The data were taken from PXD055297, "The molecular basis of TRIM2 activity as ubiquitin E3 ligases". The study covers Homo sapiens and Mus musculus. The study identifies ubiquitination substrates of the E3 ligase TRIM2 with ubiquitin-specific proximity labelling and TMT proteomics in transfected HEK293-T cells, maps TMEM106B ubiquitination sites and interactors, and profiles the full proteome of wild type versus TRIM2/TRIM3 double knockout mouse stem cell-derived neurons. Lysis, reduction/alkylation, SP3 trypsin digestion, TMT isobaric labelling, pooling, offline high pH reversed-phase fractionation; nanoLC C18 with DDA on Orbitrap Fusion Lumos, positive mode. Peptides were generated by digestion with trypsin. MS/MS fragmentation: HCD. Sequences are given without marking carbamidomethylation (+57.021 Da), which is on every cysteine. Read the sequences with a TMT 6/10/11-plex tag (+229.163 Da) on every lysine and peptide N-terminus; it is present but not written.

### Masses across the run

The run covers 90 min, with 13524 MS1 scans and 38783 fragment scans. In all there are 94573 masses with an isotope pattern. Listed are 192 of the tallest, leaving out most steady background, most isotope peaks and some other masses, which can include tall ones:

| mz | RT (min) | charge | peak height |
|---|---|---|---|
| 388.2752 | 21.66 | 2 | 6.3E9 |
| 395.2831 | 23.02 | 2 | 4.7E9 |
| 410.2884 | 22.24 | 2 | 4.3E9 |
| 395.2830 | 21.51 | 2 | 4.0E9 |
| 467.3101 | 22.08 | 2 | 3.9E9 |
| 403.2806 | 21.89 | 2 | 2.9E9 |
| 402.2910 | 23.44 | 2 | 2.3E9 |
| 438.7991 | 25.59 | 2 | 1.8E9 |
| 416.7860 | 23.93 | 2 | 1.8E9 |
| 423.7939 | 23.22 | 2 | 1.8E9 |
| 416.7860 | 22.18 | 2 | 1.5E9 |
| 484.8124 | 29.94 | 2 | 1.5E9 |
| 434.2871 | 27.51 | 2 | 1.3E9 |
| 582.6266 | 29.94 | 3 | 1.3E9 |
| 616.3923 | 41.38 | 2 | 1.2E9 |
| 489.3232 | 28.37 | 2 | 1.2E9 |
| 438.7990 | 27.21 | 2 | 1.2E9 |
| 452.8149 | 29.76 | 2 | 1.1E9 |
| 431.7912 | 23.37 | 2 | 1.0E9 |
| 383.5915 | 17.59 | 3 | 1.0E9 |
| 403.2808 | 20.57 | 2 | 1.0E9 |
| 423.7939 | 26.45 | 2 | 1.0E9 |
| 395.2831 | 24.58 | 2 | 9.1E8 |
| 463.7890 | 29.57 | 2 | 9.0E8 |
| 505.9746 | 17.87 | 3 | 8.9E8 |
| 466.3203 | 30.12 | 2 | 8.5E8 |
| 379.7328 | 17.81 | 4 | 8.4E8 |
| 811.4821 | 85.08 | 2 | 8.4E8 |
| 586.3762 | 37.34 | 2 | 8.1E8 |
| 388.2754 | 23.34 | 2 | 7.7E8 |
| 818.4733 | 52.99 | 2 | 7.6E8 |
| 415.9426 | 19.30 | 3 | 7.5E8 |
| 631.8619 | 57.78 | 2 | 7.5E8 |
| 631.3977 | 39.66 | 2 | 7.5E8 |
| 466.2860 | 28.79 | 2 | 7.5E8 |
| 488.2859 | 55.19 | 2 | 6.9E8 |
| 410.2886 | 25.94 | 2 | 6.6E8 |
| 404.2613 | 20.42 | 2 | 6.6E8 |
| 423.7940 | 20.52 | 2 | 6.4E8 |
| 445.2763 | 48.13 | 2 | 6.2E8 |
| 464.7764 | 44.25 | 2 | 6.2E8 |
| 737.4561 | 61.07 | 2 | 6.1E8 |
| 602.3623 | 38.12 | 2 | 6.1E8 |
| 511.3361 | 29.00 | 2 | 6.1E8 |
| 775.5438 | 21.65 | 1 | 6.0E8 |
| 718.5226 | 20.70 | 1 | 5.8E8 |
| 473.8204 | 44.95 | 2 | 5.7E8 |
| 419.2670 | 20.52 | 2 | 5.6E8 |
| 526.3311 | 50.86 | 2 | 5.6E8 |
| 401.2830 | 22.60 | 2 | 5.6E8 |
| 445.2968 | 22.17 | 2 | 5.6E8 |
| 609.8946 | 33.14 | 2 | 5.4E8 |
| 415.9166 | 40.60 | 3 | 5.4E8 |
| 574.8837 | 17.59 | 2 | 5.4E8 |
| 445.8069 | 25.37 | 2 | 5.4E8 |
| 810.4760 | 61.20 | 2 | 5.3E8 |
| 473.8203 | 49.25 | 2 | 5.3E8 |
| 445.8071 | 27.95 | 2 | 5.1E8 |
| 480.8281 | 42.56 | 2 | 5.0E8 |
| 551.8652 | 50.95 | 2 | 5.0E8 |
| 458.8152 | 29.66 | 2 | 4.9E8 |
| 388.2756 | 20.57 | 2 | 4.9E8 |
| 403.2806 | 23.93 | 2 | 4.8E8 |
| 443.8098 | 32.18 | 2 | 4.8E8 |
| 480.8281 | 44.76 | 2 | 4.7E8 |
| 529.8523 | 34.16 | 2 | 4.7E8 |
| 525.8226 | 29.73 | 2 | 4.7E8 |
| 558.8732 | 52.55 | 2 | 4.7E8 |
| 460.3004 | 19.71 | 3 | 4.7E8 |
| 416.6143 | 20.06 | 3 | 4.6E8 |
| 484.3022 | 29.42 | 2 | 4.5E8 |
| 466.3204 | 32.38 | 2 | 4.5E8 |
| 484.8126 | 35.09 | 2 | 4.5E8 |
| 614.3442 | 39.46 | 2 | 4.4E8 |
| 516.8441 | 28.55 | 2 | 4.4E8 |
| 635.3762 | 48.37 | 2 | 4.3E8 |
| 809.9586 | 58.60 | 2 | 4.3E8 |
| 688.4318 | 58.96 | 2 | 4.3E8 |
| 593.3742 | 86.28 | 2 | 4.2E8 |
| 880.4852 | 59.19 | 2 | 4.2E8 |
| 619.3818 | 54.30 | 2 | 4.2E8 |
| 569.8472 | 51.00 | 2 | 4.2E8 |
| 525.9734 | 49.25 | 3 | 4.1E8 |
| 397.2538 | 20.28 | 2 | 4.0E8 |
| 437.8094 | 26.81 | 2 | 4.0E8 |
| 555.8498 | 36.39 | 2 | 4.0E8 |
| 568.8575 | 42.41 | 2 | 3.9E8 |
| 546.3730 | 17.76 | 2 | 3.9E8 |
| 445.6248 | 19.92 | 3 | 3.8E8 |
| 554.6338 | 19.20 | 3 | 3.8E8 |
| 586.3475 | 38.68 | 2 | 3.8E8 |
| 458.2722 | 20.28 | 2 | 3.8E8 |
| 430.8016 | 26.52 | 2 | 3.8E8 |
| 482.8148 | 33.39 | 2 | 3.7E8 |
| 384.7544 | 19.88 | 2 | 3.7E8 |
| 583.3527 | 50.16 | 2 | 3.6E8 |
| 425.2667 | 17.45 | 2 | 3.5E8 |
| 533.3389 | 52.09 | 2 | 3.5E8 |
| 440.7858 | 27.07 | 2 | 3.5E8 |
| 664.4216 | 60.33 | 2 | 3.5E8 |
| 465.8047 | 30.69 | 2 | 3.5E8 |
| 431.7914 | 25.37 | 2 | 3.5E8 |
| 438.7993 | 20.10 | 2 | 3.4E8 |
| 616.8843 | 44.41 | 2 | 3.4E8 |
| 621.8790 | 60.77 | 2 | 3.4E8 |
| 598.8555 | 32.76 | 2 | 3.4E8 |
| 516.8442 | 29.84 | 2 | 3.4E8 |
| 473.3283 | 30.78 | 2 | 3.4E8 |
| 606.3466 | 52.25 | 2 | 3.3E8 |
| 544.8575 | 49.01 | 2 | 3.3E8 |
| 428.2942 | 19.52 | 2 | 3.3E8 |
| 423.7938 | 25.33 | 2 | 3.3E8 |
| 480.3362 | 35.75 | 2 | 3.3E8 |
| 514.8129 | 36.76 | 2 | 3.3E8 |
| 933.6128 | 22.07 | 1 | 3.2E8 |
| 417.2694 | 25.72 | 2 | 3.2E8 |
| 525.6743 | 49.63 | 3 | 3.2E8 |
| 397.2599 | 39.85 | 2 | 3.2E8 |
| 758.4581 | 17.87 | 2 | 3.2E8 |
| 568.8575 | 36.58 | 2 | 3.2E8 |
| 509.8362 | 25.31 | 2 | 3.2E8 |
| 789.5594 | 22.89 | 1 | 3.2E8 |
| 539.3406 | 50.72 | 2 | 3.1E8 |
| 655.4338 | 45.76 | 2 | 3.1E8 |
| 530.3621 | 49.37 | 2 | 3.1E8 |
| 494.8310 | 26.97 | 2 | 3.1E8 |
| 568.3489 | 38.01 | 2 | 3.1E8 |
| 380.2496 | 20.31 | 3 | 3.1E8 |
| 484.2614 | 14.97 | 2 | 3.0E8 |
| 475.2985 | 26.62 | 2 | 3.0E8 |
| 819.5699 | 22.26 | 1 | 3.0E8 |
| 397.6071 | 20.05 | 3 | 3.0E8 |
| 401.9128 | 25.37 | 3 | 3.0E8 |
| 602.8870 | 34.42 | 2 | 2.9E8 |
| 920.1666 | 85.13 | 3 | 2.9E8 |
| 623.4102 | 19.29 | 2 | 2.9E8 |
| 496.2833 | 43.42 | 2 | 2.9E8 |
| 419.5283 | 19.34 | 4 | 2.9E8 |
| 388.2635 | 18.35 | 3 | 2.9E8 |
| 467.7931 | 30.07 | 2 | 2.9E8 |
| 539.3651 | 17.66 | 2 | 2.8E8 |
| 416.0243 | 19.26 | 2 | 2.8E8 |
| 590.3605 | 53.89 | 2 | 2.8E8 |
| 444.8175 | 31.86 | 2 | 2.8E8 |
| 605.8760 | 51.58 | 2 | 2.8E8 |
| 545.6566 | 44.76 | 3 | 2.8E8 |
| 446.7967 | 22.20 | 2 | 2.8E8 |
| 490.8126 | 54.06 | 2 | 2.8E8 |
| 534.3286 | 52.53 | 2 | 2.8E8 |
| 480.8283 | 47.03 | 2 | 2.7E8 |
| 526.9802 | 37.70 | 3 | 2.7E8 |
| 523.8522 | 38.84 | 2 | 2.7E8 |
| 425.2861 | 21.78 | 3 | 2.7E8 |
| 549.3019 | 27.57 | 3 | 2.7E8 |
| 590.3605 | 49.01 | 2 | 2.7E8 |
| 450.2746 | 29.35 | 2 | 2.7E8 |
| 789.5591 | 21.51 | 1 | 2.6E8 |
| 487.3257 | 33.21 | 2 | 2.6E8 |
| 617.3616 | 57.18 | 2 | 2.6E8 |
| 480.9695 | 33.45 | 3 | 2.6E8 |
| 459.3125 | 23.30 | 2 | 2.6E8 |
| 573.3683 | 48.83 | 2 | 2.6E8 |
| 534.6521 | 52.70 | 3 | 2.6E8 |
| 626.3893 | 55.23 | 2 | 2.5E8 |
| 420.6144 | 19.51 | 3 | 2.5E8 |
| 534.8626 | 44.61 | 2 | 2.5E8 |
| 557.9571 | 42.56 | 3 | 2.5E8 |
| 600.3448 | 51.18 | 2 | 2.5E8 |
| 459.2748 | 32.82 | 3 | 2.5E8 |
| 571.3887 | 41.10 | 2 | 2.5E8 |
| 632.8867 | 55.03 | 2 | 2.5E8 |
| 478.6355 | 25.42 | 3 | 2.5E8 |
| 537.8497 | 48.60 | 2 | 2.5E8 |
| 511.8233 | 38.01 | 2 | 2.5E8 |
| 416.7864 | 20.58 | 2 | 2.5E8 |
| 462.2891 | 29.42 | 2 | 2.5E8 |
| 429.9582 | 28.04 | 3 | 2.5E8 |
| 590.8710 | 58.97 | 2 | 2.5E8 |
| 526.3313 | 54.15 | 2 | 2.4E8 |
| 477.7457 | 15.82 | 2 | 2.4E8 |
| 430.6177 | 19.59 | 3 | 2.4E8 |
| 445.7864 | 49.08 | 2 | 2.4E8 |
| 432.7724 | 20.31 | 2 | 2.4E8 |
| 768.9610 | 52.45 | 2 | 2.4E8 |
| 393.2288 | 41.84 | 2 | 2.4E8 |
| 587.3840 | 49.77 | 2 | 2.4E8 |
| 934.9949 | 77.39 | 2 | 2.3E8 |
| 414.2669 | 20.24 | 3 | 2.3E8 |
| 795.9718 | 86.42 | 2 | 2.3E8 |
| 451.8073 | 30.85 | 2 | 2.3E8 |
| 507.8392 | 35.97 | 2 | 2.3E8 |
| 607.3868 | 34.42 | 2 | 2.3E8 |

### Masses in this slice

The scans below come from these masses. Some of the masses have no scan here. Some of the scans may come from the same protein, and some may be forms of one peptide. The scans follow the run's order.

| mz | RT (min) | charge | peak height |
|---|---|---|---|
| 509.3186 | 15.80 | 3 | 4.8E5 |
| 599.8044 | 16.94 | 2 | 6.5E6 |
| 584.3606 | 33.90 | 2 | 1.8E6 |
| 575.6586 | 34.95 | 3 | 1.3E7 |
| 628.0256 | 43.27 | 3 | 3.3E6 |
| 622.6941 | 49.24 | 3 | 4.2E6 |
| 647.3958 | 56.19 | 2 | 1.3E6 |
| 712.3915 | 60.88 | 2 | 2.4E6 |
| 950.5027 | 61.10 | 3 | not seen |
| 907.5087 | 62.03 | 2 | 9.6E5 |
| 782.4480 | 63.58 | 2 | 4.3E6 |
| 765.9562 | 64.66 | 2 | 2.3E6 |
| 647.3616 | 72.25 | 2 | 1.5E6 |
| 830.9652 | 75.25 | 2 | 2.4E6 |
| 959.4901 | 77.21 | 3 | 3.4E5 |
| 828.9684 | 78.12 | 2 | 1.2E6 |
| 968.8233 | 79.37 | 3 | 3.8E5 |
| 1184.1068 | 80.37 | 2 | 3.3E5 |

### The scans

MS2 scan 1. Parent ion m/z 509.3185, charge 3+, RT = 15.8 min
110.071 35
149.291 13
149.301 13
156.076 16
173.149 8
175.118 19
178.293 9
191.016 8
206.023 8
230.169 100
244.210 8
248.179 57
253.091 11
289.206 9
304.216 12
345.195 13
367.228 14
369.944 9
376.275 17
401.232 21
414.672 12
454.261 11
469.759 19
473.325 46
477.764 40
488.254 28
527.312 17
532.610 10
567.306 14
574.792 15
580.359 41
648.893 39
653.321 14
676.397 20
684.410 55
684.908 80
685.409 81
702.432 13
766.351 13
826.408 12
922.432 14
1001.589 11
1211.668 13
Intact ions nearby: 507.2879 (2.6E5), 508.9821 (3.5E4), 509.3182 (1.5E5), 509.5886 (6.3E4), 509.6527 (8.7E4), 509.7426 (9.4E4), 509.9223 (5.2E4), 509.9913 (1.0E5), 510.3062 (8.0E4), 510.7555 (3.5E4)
Peaks accounted for: no ion series assigned
Best hit: not identified

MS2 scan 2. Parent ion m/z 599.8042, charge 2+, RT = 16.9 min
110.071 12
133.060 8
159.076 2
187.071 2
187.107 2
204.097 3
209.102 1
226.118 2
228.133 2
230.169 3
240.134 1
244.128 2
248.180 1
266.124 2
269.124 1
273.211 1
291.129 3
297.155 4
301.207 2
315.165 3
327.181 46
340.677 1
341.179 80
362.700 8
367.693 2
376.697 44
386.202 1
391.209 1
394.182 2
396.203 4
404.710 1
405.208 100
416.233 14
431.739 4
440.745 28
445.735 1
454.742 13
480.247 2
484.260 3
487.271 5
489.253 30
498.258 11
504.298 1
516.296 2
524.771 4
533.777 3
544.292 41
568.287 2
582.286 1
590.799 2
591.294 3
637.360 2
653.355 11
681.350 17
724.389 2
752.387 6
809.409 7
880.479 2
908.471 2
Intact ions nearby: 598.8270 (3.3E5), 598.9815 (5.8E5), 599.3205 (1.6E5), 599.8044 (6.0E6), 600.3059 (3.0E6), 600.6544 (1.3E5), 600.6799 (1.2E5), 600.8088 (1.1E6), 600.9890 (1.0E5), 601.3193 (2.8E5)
Peaks accounted for:
m/z 133.060: y1 +N
m/z 204.097: y2 +A
m/z 291.129: y3 +S
m/z 301.207: b1 +A
m/z 416.233: b2 +D
m/z 487.271: b3 +A
m/z 544.292: b4 +G
m/z 681.350: b5 +H
m/z 341.179: b5^2
m/z 752.387: b6 +A
m/z 376.697: b6^2
m/z 809.409: b7 +G
m/z 405.208: b7^2
m/z 908.471: b8 +V
m/z 454.742: b8^2
m/z 498.258: b9^2 +S
m/z 533.777: b10^2 +A
m/z 187.071: y2-NH3
m/z 367.693: b6-H2O^2
m/z 396.203: b7-H2O^2
m/z 445.735: b8-H2O^2
m/z 489.253: b9-H2O^2
m/z 524.771: b10-H2O^2
m/z 273.211: a1
m/z 516.296: a4
m/z 653.355: a5
m/z 724.389: a6
m/z 880.479: a8
m/z 590.799: precursor-H2O^2
m/z 591.294: precursor-NH3^2
m/z 159.076: int SA
m/z 187.107: int VS
m/z 209.102: int HA
m/z 226.118: int GVS-H2O
m/z 228.133: int AGV
m/z 244.128: int GVS
m/z 266.124: int AGH
m/z 315.165: int AGVS
m/z 110.071: imm(H)
m/z 230.169: whole tag
Best hit: ADAGHAGVSAN
Assignment confidence: 99%

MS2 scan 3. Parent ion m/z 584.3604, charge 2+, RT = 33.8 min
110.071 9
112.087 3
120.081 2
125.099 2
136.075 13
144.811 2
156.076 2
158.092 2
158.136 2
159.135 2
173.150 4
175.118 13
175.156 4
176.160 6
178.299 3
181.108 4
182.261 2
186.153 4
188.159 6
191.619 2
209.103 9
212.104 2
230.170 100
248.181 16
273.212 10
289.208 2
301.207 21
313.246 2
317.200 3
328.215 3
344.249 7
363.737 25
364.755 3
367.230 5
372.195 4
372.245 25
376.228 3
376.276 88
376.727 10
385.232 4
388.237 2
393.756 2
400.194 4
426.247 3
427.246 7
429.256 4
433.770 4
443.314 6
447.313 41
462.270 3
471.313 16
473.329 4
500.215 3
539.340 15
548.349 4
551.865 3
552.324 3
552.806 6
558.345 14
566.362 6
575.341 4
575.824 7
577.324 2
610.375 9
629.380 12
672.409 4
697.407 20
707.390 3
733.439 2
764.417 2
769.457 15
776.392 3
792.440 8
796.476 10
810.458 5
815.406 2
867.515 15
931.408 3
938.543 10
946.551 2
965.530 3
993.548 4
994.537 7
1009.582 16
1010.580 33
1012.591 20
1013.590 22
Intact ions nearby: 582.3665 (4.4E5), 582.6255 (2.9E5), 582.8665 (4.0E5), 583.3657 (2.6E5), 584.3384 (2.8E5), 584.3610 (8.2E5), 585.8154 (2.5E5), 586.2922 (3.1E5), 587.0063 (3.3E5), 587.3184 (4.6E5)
Peaks accounted for:
m/z 376.276: y1 +K
m/z 539.340: y2 +Y
m/z 610.375: y3 +A
m/z 697.407: y4 +S
m/z 796.476: y5 +V
m/z 867.515: y6 +A
m/z 301.207: b1 +A
m/z 372.245: b2 +A
m/z 471.313: b3 +V
m/z 558.345: b4 +S
m/z 629.380: b5 +A
m/z 792.440: b6 +Y
m/z 273.212: a1
m/z 344.249: a2
m/z 443.314: a3
m/z 136.075: imm(Y)
m/z 230.170: whole tag
Best hit: AAVSAYK
Assignment confidence: 99%

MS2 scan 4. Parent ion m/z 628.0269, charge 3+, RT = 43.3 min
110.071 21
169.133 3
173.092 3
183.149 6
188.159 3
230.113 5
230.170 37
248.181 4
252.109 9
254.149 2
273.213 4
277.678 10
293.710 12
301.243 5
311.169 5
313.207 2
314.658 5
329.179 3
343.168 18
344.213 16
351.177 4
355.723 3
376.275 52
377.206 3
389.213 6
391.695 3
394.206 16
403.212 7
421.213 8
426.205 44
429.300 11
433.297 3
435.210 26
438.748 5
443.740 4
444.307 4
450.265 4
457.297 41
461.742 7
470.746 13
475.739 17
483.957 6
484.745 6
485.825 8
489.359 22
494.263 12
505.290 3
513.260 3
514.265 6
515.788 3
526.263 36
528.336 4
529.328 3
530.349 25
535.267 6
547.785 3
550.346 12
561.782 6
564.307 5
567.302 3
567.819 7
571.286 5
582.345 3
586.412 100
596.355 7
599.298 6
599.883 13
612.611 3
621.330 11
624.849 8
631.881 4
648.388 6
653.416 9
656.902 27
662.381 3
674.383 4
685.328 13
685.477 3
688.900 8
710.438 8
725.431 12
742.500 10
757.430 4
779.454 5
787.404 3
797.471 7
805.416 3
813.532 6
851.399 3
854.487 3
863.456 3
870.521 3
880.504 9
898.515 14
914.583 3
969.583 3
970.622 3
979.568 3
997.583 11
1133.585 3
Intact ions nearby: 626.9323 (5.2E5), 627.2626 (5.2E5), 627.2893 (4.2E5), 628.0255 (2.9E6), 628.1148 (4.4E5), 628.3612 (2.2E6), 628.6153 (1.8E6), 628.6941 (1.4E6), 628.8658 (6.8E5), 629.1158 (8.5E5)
Peaks accounted for:
m/z 376.275: y1 +K
m/z 489.359: y2 +L
m/z 586.412: y3 +P
m/z 293.710: y3^2
m/z 685.477: y4 +V
m/z 742.500: y5 +G
m/z 813.532: y6 +A
m/z 914.583: y7 +T
m/z 377.206: b1 +M(+15.99)
m/z 514.265: b2 +H
m/z 571.286: b3 +G
m/z 314.658: b4^2 +G
m/z 685.328: b5 +G
m/z 343.168: b5^2
m/z 391.695: b6^2 +P
m/z 435.210: b7^2 +S
m/z 484.745: b8^2 +V
m/z 535.267: b9^2 +T
m/z 599.298: b11^2 +AG
m/z 450.265: b2-CH4SO
m/z 564.307: b4-CH4SO
m/z 621.330: b5-CH4SO
m/z 805.416: b7-CH4SO
m/z 851.399: b7-H2O
m/z 426.205: b7-H2O^2
m/z 475.739: b8-H2O^2
m/z 526.263: b9-H2O^2
m/z 561.782: b10-H2O^2
m/z 1133.585: b11-CH4SO
m/z 173.092: int TA
m/z 230.113: int TAG
m/z 252.109: int HGG
m/z 254.149: int GVP
m/z 329.179: int VTAG
m/z 110.071: imm(H)
m/z 230.170: whole tag
Best hit: M(+15.99)HGGGPSVTAGVPLK
Assignment confidence: 99%

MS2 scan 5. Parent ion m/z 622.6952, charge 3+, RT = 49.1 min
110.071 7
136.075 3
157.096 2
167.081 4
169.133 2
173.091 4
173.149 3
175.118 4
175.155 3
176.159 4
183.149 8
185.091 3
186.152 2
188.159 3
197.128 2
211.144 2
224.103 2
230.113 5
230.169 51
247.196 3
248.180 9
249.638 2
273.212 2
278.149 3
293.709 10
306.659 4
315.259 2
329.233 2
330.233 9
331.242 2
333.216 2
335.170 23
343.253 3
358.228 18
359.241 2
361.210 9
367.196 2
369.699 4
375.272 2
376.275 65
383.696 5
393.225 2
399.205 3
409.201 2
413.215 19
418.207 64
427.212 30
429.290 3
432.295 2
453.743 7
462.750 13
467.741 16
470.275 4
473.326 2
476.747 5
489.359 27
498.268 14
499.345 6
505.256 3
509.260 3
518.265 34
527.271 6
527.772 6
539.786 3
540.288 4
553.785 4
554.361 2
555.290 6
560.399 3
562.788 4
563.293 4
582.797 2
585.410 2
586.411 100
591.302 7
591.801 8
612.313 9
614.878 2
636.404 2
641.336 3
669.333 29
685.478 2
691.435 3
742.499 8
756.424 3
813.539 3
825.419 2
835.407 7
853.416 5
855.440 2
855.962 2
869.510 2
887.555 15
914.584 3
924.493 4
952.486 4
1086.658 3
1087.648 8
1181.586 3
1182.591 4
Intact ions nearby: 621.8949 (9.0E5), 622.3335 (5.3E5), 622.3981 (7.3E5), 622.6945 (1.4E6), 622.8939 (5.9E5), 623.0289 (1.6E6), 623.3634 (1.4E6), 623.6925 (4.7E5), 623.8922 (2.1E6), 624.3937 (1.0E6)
Against scan 4, the neutral mass is about 16.00 Da lighter. The peaks in common include that scan's y1, y2, y3, y3^2, y4, y5, y6 and y7. Moved by the same mass, divided by the ion's charge: scan 4's b1 to 361.210, b2 to 498.268, b3 to 555.290, b4^2 to 306.659, b5 to 669.333.
Peaks accounted for:
m/z 376.275: y1 +K
m/z 489.359: y2 +L
m/z 586.411: y3 +P
m/z 293.709: y3^2
m/z 685.478: y4 +V
m/z 742.499: y5 +G
m/z 813.539: y6 +A
m/z 914.584: y7 +T
m/z 361.210: b1 +M
m/z 498.268: b2 +H
m/z 249.638: b2^2
m/z 555.290: b3 +G
m/z 278.149: b3^2
m/z 612.313: b4 +G
m/z 306.659: b4^2
m/z 669.333: b5 +G
m/z 335.170: b5^2
m/z 383.696: b6^2 +P
m/z 853.416: b7 +S
m/z 427.212: b7^2
m/z 952.486: b8 +V
m/z 476.747: b8^2
m/z 527.271: b9^2 +T
m/z 562.788: b10^2 +A
m/z 1181.586: b11 +G
m/z 591.302: b11^2
m/z 835.407: b7-H2O
m/z 418.207: b7-H2O^2
m/z 467.741: b8-H2O^2
m/z 518.265: b9-H2O^2
m/z 553.785: b10-H2O^2
m/z 333.216: a1
m/z 470.275: a2
m/z 641.336: a5
m/z 825.419: a7
m/z 924.493: a8
m/z 157.096: int GV
m/z 167.081: int PS-H2O
m/z 169.133: int VP-CO
m/z 173.091: int TA
m/z 183.149: int PL-CO
m/z 185.091: int PS
m/z 197.128: int VP
m/z 211.144: int PL
m/z 230.113: int TAG
m/z 110.071: imm(H)
m/z 230.169: whole tag
m/z 527.772: b9^2 iso1
m/z 563.293: b10^2 iso1
m/z 591.801: b11^2 iso1
m/z 1182.591: b11 iso1
Best hit: MHGGGPSVTAGVPLK
Assignment confidence: 99%

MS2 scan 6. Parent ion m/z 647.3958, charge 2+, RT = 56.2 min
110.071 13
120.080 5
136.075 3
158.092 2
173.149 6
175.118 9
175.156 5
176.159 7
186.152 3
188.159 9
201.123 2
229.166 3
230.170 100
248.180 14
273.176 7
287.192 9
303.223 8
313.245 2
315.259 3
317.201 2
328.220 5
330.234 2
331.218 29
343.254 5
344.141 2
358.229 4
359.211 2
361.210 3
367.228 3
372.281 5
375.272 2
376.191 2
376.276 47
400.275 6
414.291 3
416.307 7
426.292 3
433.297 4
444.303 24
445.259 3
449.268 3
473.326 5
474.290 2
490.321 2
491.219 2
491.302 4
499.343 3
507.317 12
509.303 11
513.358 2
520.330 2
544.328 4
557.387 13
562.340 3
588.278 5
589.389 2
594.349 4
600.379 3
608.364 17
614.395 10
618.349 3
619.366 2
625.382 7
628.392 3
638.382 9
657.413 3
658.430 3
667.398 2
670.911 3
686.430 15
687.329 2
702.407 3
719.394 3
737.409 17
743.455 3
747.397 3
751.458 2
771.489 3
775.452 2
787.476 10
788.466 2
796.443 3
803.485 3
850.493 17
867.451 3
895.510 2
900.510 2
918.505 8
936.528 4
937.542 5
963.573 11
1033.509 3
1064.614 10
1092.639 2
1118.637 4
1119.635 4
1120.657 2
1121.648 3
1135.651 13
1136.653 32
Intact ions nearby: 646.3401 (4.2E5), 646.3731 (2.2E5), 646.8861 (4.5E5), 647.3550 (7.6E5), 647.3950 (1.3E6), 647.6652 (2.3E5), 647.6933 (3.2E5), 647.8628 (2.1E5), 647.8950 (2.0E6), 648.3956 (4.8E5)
Peaks accounted for:
m/z 376.276: y1 +K
m/z 507.317: y2 +M
m/z 608.364: y3 +T
m/z 737.409: y4 +E
m/z 850.493: y5 +I
m/z 963.573: y6 +I
m/z 331.218: b1 +T
m/z 444.303: b2 +I
m/z 557.387: b3 +I
m/z 686.430: b4 +E
m/z 787.476: b5 +T
m/z 719.394: y4-H2O
m/z 426.292: b2-H2O
m/z 900.510: b6-H2O
m/z 303.223: a1
m/z 416.307: a2
m/z 658.430: a4
m/z 230.170: whole tag
Best hit: TIIETMK
Assignment confidence: 98%

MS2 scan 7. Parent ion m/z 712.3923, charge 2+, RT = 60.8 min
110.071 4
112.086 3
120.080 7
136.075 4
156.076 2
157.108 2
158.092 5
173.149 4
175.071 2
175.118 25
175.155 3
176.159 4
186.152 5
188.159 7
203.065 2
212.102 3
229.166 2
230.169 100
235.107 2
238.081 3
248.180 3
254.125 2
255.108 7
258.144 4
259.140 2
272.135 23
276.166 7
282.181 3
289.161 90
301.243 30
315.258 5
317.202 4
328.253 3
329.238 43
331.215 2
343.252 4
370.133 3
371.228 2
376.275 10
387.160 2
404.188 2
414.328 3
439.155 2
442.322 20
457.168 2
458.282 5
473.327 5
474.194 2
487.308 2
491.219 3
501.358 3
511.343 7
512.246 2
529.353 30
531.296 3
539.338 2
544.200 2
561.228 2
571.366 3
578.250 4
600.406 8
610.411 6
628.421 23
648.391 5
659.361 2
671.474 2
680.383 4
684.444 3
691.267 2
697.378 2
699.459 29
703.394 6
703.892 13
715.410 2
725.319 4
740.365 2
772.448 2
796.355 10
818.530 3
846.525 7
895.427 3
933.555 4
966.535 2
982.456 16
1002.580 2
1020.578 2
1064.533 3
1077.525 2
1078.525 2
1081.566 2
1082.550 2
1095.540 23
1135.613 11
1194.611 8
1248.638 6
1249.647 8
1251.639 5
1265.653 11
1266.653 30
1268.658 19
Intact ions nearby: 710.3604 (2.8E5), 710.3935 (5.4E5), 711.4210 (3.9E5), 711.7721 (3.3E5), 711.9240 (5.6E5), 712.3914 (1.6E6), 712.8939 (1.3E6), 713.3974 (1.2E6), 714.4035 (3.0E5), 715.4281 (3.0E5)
Peaks accounted for:
m/z 175.118: y1 +R
m/z 289.161: y2 +N
m/z 404.188: y3 +D
m/z 491.219: y4 +S
m/z 578.250: y5 +S
m/z 725.319: y6 +F
m/z 796.355: y7 +A
m/z 895.427: y8 +V
m/z 982.456: y9 +S
m/z 1095.540: y10 +L
m/z 329.238: b1 +V
m/z 442.322: b2 +L
m/z 529.353: b3 +S
m/z 628.421: b4 +V
m/z 699.459: b5 +A
m/z 846.525: b6 +F
m/z 933.555: b7 +S
m/z 1135.613: b9 +SD
m/z 157.108: y1-H2O
m/z 158.092: y1-NH3
m/z 272.135: y2-NH3
m/z 387.160: y3-NH3
m/z 474.194: y4-NH3
m/z 561.228: y5-NH3
m/z 1077.525: y10-H2O
m/z 511.343: b3-H2O
m/z 610.411: b4-H2O
m/z 1002.580: b8-H2O
m/z 301.243: a1
m/z 414.328: a2
m/z 501.358: a3
m/z 818.530: a6
m/z 175.071: int SS
m/z 203.065: int SD
m/z 235.107: int FS
m/z 258.144: int SVA
m/z 371.228: int LSVA
m/z 112.086: imm(R-NH3)
m/z 120.080: imm(F)
m/z 230.169: whole tag
m/z 1078.525: y10-H2O iso1
Best hit: VLSVAFSSDNR
Assignment confidence: 99%

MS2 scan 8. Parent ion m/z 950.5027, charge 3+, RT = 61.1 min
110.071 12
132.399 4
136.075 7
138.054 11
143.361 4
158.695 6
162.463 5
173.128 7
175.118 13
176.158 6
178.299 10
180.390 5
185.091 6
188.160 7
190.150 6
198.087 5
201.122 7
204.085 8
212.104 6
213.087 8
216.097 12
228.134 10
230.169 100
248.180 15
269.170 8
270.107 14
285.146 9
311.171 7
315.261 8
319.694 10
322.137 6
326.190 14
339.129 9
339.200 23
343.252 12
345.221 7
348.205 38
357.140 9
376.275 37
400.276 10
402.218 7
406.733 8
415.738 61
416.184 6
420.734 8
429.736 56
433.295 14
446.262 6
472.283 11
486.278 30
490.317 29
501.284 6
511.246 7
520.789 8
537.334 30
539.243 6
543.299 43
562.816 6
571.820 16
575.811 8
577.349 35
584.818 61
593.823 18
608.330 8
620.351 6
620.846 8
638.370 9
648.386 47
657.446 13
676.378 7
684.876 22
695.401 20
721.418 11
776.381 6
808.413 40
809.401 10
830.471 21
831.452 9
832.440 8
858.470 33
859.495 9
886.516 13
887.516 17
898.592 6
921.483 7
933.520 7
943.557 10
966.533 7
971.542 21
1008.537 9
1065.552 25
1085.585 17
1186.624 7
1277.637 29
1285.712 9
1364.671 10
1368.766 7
Peaks accounted for:
m/z 376.275: y1 +K
m/z 433.295: y2 +G
m/z 490.317: y3 +G
m/z 577.349: y4 +S
m/z 648.386: y5 +A
m/z 808.413: y6 +C
m/z 1008.537: y8 +SL
m/z 1065.552: y9 +G
m/z 1277.637: y11 +PD
m/z 1364.671: y12 +S
m/z 343.252: b1 +I
m/z 400.276: b2 +G
m/z 537.334: b3 +H
m/z 269.170: b3^2
m/z 319.694: b4^2 +T
m/z 695.401: b5 +G
m/z 348.205: b5^2
m/z 858.470: b6 +Y
m/z 429.736: b6^2
m/z 971.542: b7 +L
m/z 486.278: b7^2
m/z 1085.585: b8 +N
m/z 543.299: b8^2
m/z 593.823: b9^2 +T
m/z 1285.712: b10 +V
m/z 921.483: b16^2
m/z 339.200: b5-H2O^2
m/z 420.734: b6-H2O^2
m/z 584.818: b9-H2O^2
m/z 684.876: b11-H2O^2
m/z 315.261: a1
m/z 830.471: a6
m/z 943.557: a7
m/z 173.128: int TV-CO
m/z 185.091: int SP
m/z 198.087: int NT-H2O
m/z 201.122: int TV
m/z 213.087: int PD
m/z 216.097: int NT
m/z 228.134: int LN
m/z 270.107: int PDG
m/z 322.137: int TGY
m/z 357.140: int SPDG
m/z 110.071: imm(H)
m/z 136.075: imm(Y)
m/z 230.169: whole tag
Best hit: IGHTGYLNTVTVSPDGSLCASGGK
Assignment confidence: 99%

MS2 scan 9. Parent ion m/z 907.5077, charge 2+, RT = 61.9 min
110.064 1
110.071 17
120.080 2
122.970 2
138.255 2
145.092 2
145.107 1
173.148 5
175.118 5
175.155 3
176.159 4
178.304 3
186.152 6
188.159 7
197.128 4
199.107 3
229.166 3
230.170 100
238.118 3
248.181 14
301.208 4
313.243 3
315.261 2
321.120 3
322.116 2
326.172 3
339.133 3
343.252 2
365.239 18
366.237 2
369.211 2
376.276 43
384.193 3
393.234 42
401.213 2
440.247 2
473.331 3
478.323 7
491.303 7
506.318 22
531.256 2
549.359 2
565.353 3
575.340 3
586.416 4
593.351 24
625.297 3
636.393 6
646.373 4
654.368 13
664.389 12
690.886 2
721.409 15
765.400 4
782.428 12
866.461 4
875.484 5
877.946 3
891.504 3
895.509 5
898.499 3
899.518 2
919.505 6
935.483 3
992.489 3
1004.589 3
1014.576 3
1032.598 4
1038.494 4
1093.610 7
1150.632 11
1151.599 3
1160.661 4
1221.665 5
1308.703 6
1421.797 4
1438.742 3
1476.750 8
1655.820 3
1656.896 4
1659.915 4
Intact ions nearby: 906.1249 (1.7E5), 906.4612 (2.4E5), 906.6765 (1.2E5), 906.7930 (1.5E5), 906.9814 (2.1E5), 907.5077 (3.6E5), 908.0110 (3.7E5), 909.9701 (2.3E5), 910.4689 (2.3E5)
Peaks accounted for:
m/z 376.276: y1 +K
m/z 491.303: y2 +D
m/z 654.368: y3 +Y
m/z 782.428: y4 +Q
m/z 895.509: y5 +L
m/z 1093.610: y7 +PT
m/z 1150.632: y8 +G
m/z 1221.665: y9 +A
m/z 1308.703: y10 +S
m/z 1421.797: y11 +L
m/z 393.234: b1 +Y
m/z 506.318: b2 +L
m/z 593.351: b3 +S
m/z 664.389: b4 +A
m/z 721.409: b5 +G
m/z 919.505: b7 +PT
m/z 1032.598: b8 +L
m/z 1160.661: b9 +Q
m/z 1438.742: b11 +YD
m/z 765.400: y4-NH3
m/z 575.340: b3-H2O
m/z 646.373: b4-H2O
m/z 1014.576: b8-H2O
m/z 365.239: a1
m/z 478.323: a2
m/z 565.353: a3
m/z 636.393: a4
m/z 898.499: precursor-H2O^2
m/z 199.107: int PT
m/z 369.211: int GPTL
m/z 230.170: whole tag
Best hit: YLSAGPTLQYDK
Assignment confidence: 99%

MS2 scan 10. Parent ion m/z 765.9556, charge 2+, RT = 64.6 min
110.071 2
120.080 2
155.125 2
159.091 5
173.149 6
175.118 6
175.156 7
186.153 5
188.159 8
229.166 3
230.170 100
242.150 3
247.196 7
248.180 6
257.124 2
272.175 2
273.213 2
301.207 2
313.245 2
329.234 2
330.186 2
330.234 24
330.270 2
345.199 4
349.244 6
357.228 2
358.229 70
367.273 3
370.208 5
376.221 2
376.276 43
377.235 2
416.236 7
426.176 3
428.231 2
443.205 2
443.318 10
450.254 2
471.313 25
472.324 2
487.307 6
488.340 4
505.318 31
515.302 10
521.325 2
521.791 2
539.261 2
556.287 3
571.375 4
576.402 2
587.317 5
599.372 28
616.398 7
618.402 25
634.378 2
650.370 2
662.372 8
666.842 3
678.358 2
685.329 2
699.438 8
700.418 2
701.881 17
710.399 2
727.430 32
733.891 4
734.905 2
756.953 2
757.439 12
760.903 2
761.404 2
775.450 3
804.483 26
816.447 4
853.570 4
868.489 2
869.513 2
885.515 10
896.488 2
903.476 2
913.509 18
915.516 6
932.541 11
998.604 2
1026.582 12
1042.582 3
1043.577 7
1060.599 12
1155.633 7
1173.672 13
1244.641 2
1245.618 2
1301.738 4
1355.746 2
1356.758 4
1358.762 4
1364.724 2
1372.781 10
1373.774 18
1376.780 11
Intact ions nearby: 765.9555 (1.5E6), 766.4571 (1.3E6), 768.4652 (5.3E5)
Peaks accounted for:
m/z 376.276: y1 +K
m/z 505.318: y2 +E
m/z 618.402: y3 +I
m/z 804.483: y4 +W
m/z 932.541: y5 +Q
m/z 1060.599: y6 +Q
m/z 1173.672: y7 +I
m/z 358.229: b1 +Q
m/z 471.313: b2 +I
m/z 599.372: b3 +Q
m/z 727.430: b4 +Q
m/z 913.509: b5 +W
m/z 1155.633: b7 +IE
m/z 487.307: y2-H2O
m/z 915.516: y5-NH3
m/z 1042.582: y6-H2O
m/z 1043.577: y6-NH3
m/z 710.399: b4-NH3
m/z 896.488: b5-NH3
m/z 330.234: a1
m/z 443.318: a2
m/z 571.375: a3
m/z 699.438: a4
m/z 885.515: a5
m/z 756.953: precursor-H2O^2
m/z 757.439: precursor-NH3^2
m/z 242.150: int IQ
m/z 257.124: int QQ
m/z 370.208: int IQQ
m/z 428.231: int QWI
m/z 443.205: int QQW
m/z 556.287: int IQQW
m/z 159.091: imm(W)
m/z 230.170: whole tag
Best hit: QIQQWIEK
Assignment confidence: 99%

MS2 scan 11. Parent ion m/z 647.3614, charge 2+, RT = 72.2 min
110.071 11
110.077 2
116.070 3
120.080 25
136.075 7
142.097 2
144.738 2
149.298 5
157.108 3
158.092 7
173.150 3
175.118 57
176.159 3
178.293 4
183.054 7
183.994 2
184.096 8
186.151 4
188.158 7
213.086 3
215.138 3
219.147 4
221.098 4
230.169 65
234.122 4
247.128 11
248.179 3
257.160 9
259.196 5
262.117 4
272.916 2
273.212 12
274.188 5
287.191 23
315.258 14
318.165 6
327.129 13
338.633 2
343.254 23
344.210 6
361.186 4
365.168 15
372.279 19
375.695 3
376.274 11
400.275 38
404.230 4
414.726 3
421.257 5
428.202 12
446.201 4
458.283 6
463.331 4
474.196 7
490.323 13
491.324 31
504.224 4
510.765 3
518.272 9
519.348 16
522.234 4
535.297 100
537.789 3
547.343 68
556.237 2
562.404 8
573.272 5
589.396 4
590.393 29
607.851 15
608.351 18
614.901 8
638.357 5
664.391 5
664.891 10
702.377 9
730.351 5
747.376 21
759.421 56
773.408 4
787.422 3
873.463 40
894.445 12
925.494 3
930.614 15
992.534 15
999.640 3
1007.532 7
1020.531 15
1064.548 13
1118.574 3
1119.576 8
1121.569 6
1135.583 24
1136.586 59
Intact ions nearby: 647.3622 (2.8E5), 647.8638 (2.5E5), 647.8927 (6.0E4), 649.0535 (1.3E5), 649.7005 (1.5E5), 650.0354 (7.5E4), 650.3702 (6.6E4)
Peaks accounted for:
m/z 175.118: y1 +R
m/z 274.188: y2 +V
m/z 421.257: y3 +F
m/z 535.297: y4 +N
m/z 747.376: y6 +PD
m/z 894.445: y7 +F
m/z 1007.532: y8 +L
m/z 287.191: b1 +G
m/z 400.275: b2 +L
m/z 547.343: b3 +F
m/z 759.421: b5 +PD
m/z 873.463: b6 +N
m/z 1020.531: b7 +F
m/z 157.108: y1-H2O
m/z 158.092: y1-NH3
m/z 257.160: y2-NH3
m/z 404.230: y3-NH3
m/z 518.272: y4-NH3
m/z 730.351: y6-NH3
m/z 259.196: a1
m/z 372.279: a2
m/z 519.348: a3
m/z 992.534: a7
m/z 638.357: precursor-H2O^2
m/z 213.086: int PD
m/z 234.122: int NF-CO
m/z 262.117: int NF
m/z 327.129: int PDN
m/z 361.186: int NFV
m/z 474.196: int FPDN
m/z 120.080: imm(F)
m/z 230.169: whole tag
Best hit: GLFPDNFVR
Assignment confidence: 99%

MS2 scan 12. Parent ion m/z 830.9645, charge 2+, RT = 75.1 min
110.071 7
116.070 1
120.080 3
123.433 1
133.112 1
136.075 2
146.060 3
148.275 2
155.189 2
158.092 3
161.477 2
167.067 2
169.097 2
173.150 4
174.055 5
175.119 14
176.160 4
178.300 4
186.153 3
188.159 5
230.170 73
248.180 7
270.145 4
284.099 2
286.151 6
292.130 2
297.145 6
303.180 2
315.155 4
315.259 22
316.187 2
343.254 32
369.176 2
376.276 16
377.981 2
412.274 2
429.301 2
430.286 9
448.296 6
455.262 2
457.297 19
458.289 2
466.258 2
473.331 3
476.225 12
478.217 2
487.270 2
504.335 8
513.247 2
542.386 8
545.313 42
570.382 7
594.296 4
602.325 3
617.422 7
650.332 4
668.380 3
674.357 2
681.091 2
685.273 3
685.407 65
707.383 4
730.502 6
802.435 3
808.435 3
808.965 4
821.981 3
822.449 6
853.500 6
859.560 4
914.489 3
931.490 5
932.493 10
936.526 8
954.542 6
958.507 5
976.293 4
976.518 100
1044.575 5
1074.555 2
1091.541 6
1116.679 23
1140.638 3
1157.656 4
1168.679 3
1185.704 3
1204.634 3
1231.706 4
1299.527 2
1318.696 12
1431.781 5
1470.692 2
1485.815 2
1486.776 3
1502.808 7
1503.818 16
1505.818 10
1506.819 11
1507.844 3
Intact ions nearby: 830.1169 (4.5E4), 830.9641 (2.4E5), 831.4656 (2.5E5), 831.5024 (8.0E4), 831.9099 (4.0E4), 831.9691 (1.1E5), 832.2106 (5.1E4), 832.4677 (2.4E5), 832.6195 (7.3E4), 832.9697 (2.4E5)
Peaks accounted for:
m/z 175.119: y1 +R
m/z 303.180: y2 +Q
m/z 594.296: y4 +TW(+3.99)
m/z 707.383: y5 +I
m/z 808.435: y6 +T
m/z 976.518: y8 +PA
m/z 1091.541: y9 +D
m/z 1204.634: y10 +I
m/z 343.254: b1 +L
m/z 457.297: b2 +N
m/z 570.382: b3 +I
m/z 685.407: b4 +D
m/z 853.500: b6 +PA
m/z 954.542: b7 +T
m/z 1168.679: b9 +IT
m/z 158.092: y1-NH3
m/z 286.151: y2-NH3
m/z 476.225: y3-NH3
m/z 958.507: y8-H2O
m/z 668.380: b4-NH3
m/z 936.526: b7-H2O
m/z 315.259: a1
m/z 429.301: a2
m/z 542.386: a3
m/z 822.449: precursor-NH3^2
m/z 169.097: int PA
m/z 270.145: int PAT
m/z 292.130: int TW(+3.99)
m/z 316.187: int TIT
m/z 230.170: whole tag
Best hit: LNIDPATITW(+3.99)QR
Assignment confidence: 90%

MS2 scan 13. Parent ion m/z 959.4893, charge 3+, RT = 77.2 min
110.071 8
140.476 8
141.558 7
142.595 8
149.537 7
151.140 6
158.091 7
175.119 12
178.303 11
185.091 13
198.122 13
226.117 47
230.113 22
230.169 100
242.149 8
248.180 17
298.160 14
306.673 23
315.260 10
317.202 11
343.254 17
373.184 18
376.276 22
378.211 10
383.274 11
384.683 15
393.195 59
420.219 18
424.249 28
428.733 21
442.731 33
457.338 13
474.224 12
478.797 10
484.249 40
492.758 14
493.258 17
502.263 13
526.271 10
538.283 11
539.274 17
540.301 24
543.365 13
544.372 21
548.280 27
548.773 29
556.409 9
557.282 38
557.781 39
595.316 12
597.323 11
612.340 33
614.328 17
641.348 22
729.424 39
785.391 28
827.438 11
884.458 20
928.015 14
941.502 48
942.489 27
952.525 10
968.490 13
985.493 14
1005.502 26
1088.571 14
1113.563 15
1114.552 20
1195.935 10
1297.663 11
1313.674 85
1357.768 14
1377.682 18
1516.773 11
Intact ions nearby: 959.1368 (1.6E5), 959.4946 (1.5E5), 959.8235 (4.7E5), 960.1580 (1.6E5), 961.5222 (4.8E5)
Peaks accounted for:
m/z 175.119: y1 +R
m/z 420.219: y4 +SAS
m/z 1005.502: y9
m/z 1377.682: y12 +PQF
m/z 424.249: b2 +GH
m/z 538.283: b3 +N
m/z 595.316: b4 +G
m/z 298.160: b4^2
m/z 785.391: b5 +W(+3.99)
m/z 393.195: b5^2
m/z 884.458: b6 +V
m/z 442.731: b6^2
m/z 985.493: b7 +T
m/z 493.258: b7^2
m/z 1113.563: b8 +Q
m/z 557.282: b8^2
m/z 1297.663: b10 +IA
m/z 158.091: y1-NH3
m/z 729.424: y7-CH4SO
m/z 941.502: y9-CH4SO
m/z 1088.571: y10-CH4SO
m/z 1313.674: y12-CH4SO
m/z 384.683: b5-NH3^2
m/z 968.490: b7-NH3
m/z 484.249: b7-H2O^2
m/z 548.280: b8-H2O^2
m/z 548.773: b8-NH3^2
m/z 373.184: int PQF
m/z 110.071: imm(H)
m/z 230.169: whole tag
m/z 557.781: b8^2 iso1
Best hit: GHNGW(+3.99)VTQIATTPQFPDM(+15.99)ILSASR
Assignment confidence: 85%

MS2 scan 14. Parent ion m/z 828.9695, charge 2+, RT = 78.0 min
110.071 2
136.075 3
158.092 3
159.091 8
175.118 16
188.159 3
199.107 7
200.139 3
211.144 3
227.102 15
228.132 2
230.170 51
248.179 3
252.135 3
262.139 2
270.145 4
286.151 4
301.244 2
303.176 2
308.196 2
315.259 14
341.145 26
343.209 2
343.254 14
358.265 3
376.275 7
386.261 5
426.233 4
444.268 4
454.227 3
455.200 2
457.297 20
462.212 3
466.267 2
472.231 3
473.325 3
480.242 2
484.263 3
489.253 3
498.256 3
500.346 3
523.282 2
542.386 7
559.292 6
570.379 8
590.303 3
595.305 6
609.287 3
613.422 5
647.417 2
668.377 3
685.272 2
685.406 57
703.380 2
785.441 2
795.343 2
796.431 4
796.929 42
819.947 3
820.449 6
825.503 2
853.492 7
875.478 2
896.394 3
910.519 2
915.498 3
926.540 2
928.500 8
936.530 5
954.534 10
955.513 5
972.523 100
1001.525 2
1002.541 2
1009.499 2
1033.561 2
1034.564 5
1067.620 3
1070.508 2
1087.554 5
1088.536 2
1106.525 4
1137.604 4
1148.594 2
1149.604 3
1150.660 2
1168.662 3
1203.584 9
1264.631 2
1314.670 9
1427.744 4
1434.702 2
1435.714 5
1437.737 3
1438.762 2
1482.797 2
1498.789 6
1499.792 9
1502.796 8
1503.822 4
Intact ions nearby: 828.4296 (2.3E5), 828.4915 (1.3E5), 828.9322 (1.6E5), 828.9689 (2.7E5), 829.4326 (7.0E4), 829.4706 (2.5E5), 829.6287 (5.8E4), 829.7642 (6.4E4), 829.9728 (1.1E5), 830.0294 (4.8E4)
Compared with scan 12, the neutral mass is about 3.99 Da lighter. Shared peaks include that scan's b2, b3, b4, b6, b7, b9, y1 and y2. Moved by the same mass: that scan's y4 to 590.303, y5 to 703.380, y8 to 972.523, y9 to 1087.554.
Peaks accounted for:
m/z 175.118: y1 +R
m/z 303.176: y2 +Q
m/z 489.253: y3 +W
m/z 590.303: y4 +T
m/z 703.380: y5 +I
m/z 875.478: y7 +AT
m/z 972.523: y8 +P
m/z 1087.554: y9 +D
m/z 1314.670: y11 +NI
m/z 343.254: b1 +L
m/z 457.297: b2 +N
m/z 570.379: b3 +I
m/z 685.406: b4 +D
m/z 853.492: b6 +PA
m/z 954.534: b7 +T
m/z 1067.620: b8 +I
m/z 1168.662: b9 +T
m/z 1482.797: b11 +WQ
m/z 158.092: y1-NH3
m/z 286.151: y2-NH3
m/z 472.231: y3-NH3
m/z 955.513: y8-NH3
m/z 1070.508: y9-NH3
m/z 668.377: b4-NH3
m/z 936.530: b7-H2O
m/z 1150.660: b9-H2O
m/z 315.259: a1
m/z 542.386: a3
m/z 825.503: a6
m/z 819.947: precursor-H2O^2
m/z 820.449: precursor-NH3^2
m/z 200.139: int NI-CO
m/z 228.132: int NI
m/z 252.135: int PAT-H2O
m/z 270.145: int PAT
m/z 159.091: imm(W)
m/z 230.170: whole tag
Best hit: LNIDPATITWQR
Assignment confidence: 99%

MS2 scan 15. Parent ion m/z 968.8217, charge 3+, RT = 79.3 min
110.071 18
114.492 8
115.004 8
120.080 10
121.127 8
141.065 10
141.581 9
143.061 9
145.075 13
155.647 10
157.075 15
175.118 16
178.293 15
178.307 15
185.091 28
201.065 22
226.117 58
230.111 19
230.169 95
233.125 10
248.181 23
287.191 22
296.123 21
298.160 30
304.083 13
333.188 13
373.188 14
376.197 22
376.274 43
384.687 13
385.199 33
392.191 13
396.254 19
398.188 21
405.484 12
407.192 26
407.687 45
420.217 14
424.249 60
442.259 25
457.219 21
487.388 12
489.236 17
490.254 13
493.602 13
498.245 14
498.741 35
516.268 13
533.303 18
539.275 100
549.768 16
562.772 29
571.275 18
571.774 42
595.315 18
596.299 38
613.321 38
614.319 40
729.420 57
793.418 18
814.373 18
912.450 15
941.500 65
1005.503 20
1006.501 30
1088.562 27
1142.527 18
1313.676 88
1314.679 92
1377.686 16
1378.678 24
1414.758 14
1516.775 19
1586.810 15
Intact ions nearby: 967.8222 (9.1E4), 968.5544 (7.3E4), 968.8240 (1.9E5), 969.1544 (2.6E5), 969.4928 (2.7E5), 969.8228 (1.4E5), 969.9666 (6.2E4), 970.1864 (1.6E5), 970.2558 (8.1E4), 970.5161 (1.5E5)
Compared with scan 13, the neutral mass is about 28.00 Da heavier. Shared peaks include scan 13's b2, b4, b4^2, y1, y4, y9 and y12. Moved by the same mass, divided by the ion's charge: scan 13's b5^2 to 407.192, b6 to 912.450, b8^2 to 571.275.
Peaks accounted for:
m/z 175.118: y1 +R
m/z 333.188: y3 +AS
m/z 420.217: y4 +S
m/z 533.303: y5 +L
m/z 793.418: y7 +M(+15.99)I
m/z 1005.503: y9 +PD
m/z 1377.686: y12 +PQF
m/z 287.191: b1 +G
m/z 424.249: b2 +H
m/z 595.315: b4 +NG
m/z 298.160: b4^2
m/z 407.192: b5^2 +W(+31.99)
m/z 912.450: b6 +V
m/z 571.275: b8^2 +TQ
m/z 516.268: y5-NH3
m/z 729.420: y7-CH4SO
m/z 941.500: y9-CH4SO
m/z 1313.676: y12-CH4SO
m/z 1586.810: y15-CH4SO
m/z 398.188: b5-H2O^2
m/z 498.245: b7-H2O^2
m/z 498.741: b7-NH3^2
m/z 562.772: b8-NH3^2
m/z 396.254: a2
m/z 373.188: int PQF
m/z 489.236: int DM(+15.99)IL
m/z 110.071: imm(H)
m/z 120.080: imm(F)
m/z 230.169: whole tag
m/z 1314.679: y12-CH4SO iso1
m/z 1378.678: y12 iso1
Best hit: GHNGW(+31.99)VTQIATTPQFPDM(+15.99)ILSASR
Assignment confidence: 90%

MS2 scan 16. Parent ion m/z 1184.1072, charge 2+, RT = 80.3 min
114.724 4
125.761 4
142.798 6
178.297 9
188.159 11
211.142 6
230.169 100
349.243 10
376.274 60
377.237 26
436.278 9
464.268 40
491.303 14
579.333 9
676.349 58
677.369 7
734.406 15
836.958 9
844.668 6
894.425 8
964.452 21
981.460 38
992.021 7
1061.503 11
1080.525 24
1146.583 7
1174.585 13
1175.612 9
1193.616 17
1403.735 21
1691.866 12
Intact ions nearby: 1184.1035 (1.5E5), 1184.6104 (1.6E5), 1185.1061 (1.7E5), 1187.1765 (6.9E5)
Peaks accounted for:
m/z 376.274: y1 +K
m/z 491.303: y2 +D
m/z 677.369: y3 +W
m/z 734.406: y4 +G
m/z 894.425: y5 +C
m/z 981.460: y6 +S
m/z 1080.525: y7 +V
m/z 1193.616: y8 +I
m/z 1403.735: y10 +PI
m/z 1691.866: y13 +SSN
m/z 377.237: b1 +F
m/z 464.268: b2 +S
m/z 676.349: b4 +PN(+0.98)
m/z 964.452: b7 +SSN
m/z 1061.503: b8 +P
m/z 1174.585: b9 +I
m/z 1175.612: y8-H2O
m/z 349.243: a1
m/z 436.278: a2
m/z 211.142: int PI
m/z 230.169: whole tag
Best hit: FSPN(+0.98)SSNPIIVSCGWDK
Assignment confidence: 98%

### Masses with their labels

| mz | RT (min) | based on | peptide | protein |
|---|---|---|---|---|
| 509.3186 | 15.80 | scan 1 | unknown | - |
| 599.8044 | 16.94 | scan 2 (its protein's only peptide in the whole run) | ADAGHAGVSAN | Spin1 (rests on one peptide) |
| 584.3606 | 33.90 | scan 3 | AAVSAYK | Ptrh2 |
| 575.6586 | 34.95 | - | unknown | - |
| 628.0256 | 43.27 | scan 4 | M(+15.99)HGGGPSVTAGVPLK | Mthfd1l |
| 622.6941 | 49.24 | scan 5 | MHGGGPSVTAGVPLK | Mthfd1l |
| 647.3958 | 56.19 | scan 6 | TIIETMK | Sh3kbp1 |
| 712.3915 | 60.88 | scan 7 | VLSVAFSSDNR | Rack1 |
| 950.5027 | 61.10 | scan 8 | IGHTGYLNTVTVSPDGSLCASGGK | Rack1 |
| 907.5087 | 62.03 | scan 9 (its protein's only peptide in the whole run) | YLSAGPTLQYDK | Vangl1 (rests on one peptide) |
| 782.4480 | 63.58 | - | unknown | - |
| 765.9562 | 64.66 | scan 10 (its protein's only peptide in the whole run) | QIQQWIEK | Mtif3 (rests on one peptide) |
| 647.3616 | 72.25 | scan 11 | GLFPDNFVR | Sh3kbp1 |
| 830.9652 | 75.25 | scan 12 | LNIDPATITW(+3.99)QR | Mthfd1l |
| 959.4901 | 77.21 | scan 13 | GHNGW(+3.99)VTQIATTPQFPDM(+15.99)ILSASR | Rack1 |
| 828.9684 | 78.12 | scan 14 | LNIDPATITWQR | Mthfd1l |
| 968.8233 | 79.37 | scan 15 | GHNGW(+31.99)VTQIATTPQFPDM(+15.99)ILSASR | Rack1 |
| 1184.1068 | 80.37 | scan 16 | FSPN(+0.98)SSNPIIVSCGWDK | Rack1 |

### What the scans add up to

- Scans 4, 5, 12 and 14: 2 peptides of Monofunctional C1-tetrahydrofolate synthase, mitochondrial (Mthfd1l, Q3V3R1). These scans cover residues 563-574 and 748-762 of its 977 residues.
- Scans 6 and 11: 2 peptides of SH3 domain-containing kinase-binding protein 1 (Sh3kbp1, Q8R550). These scans cover residues 46-54 and 665-671 of its 709 residues.
- Scans 7, 8, 13, 15 and 16: 4 peptides of Small ribosomal subunit protein RACK1 (Rack1, P68040). These scans cover residues 13-36, 108-118, 156-172 and 189-212 of its 317 residues.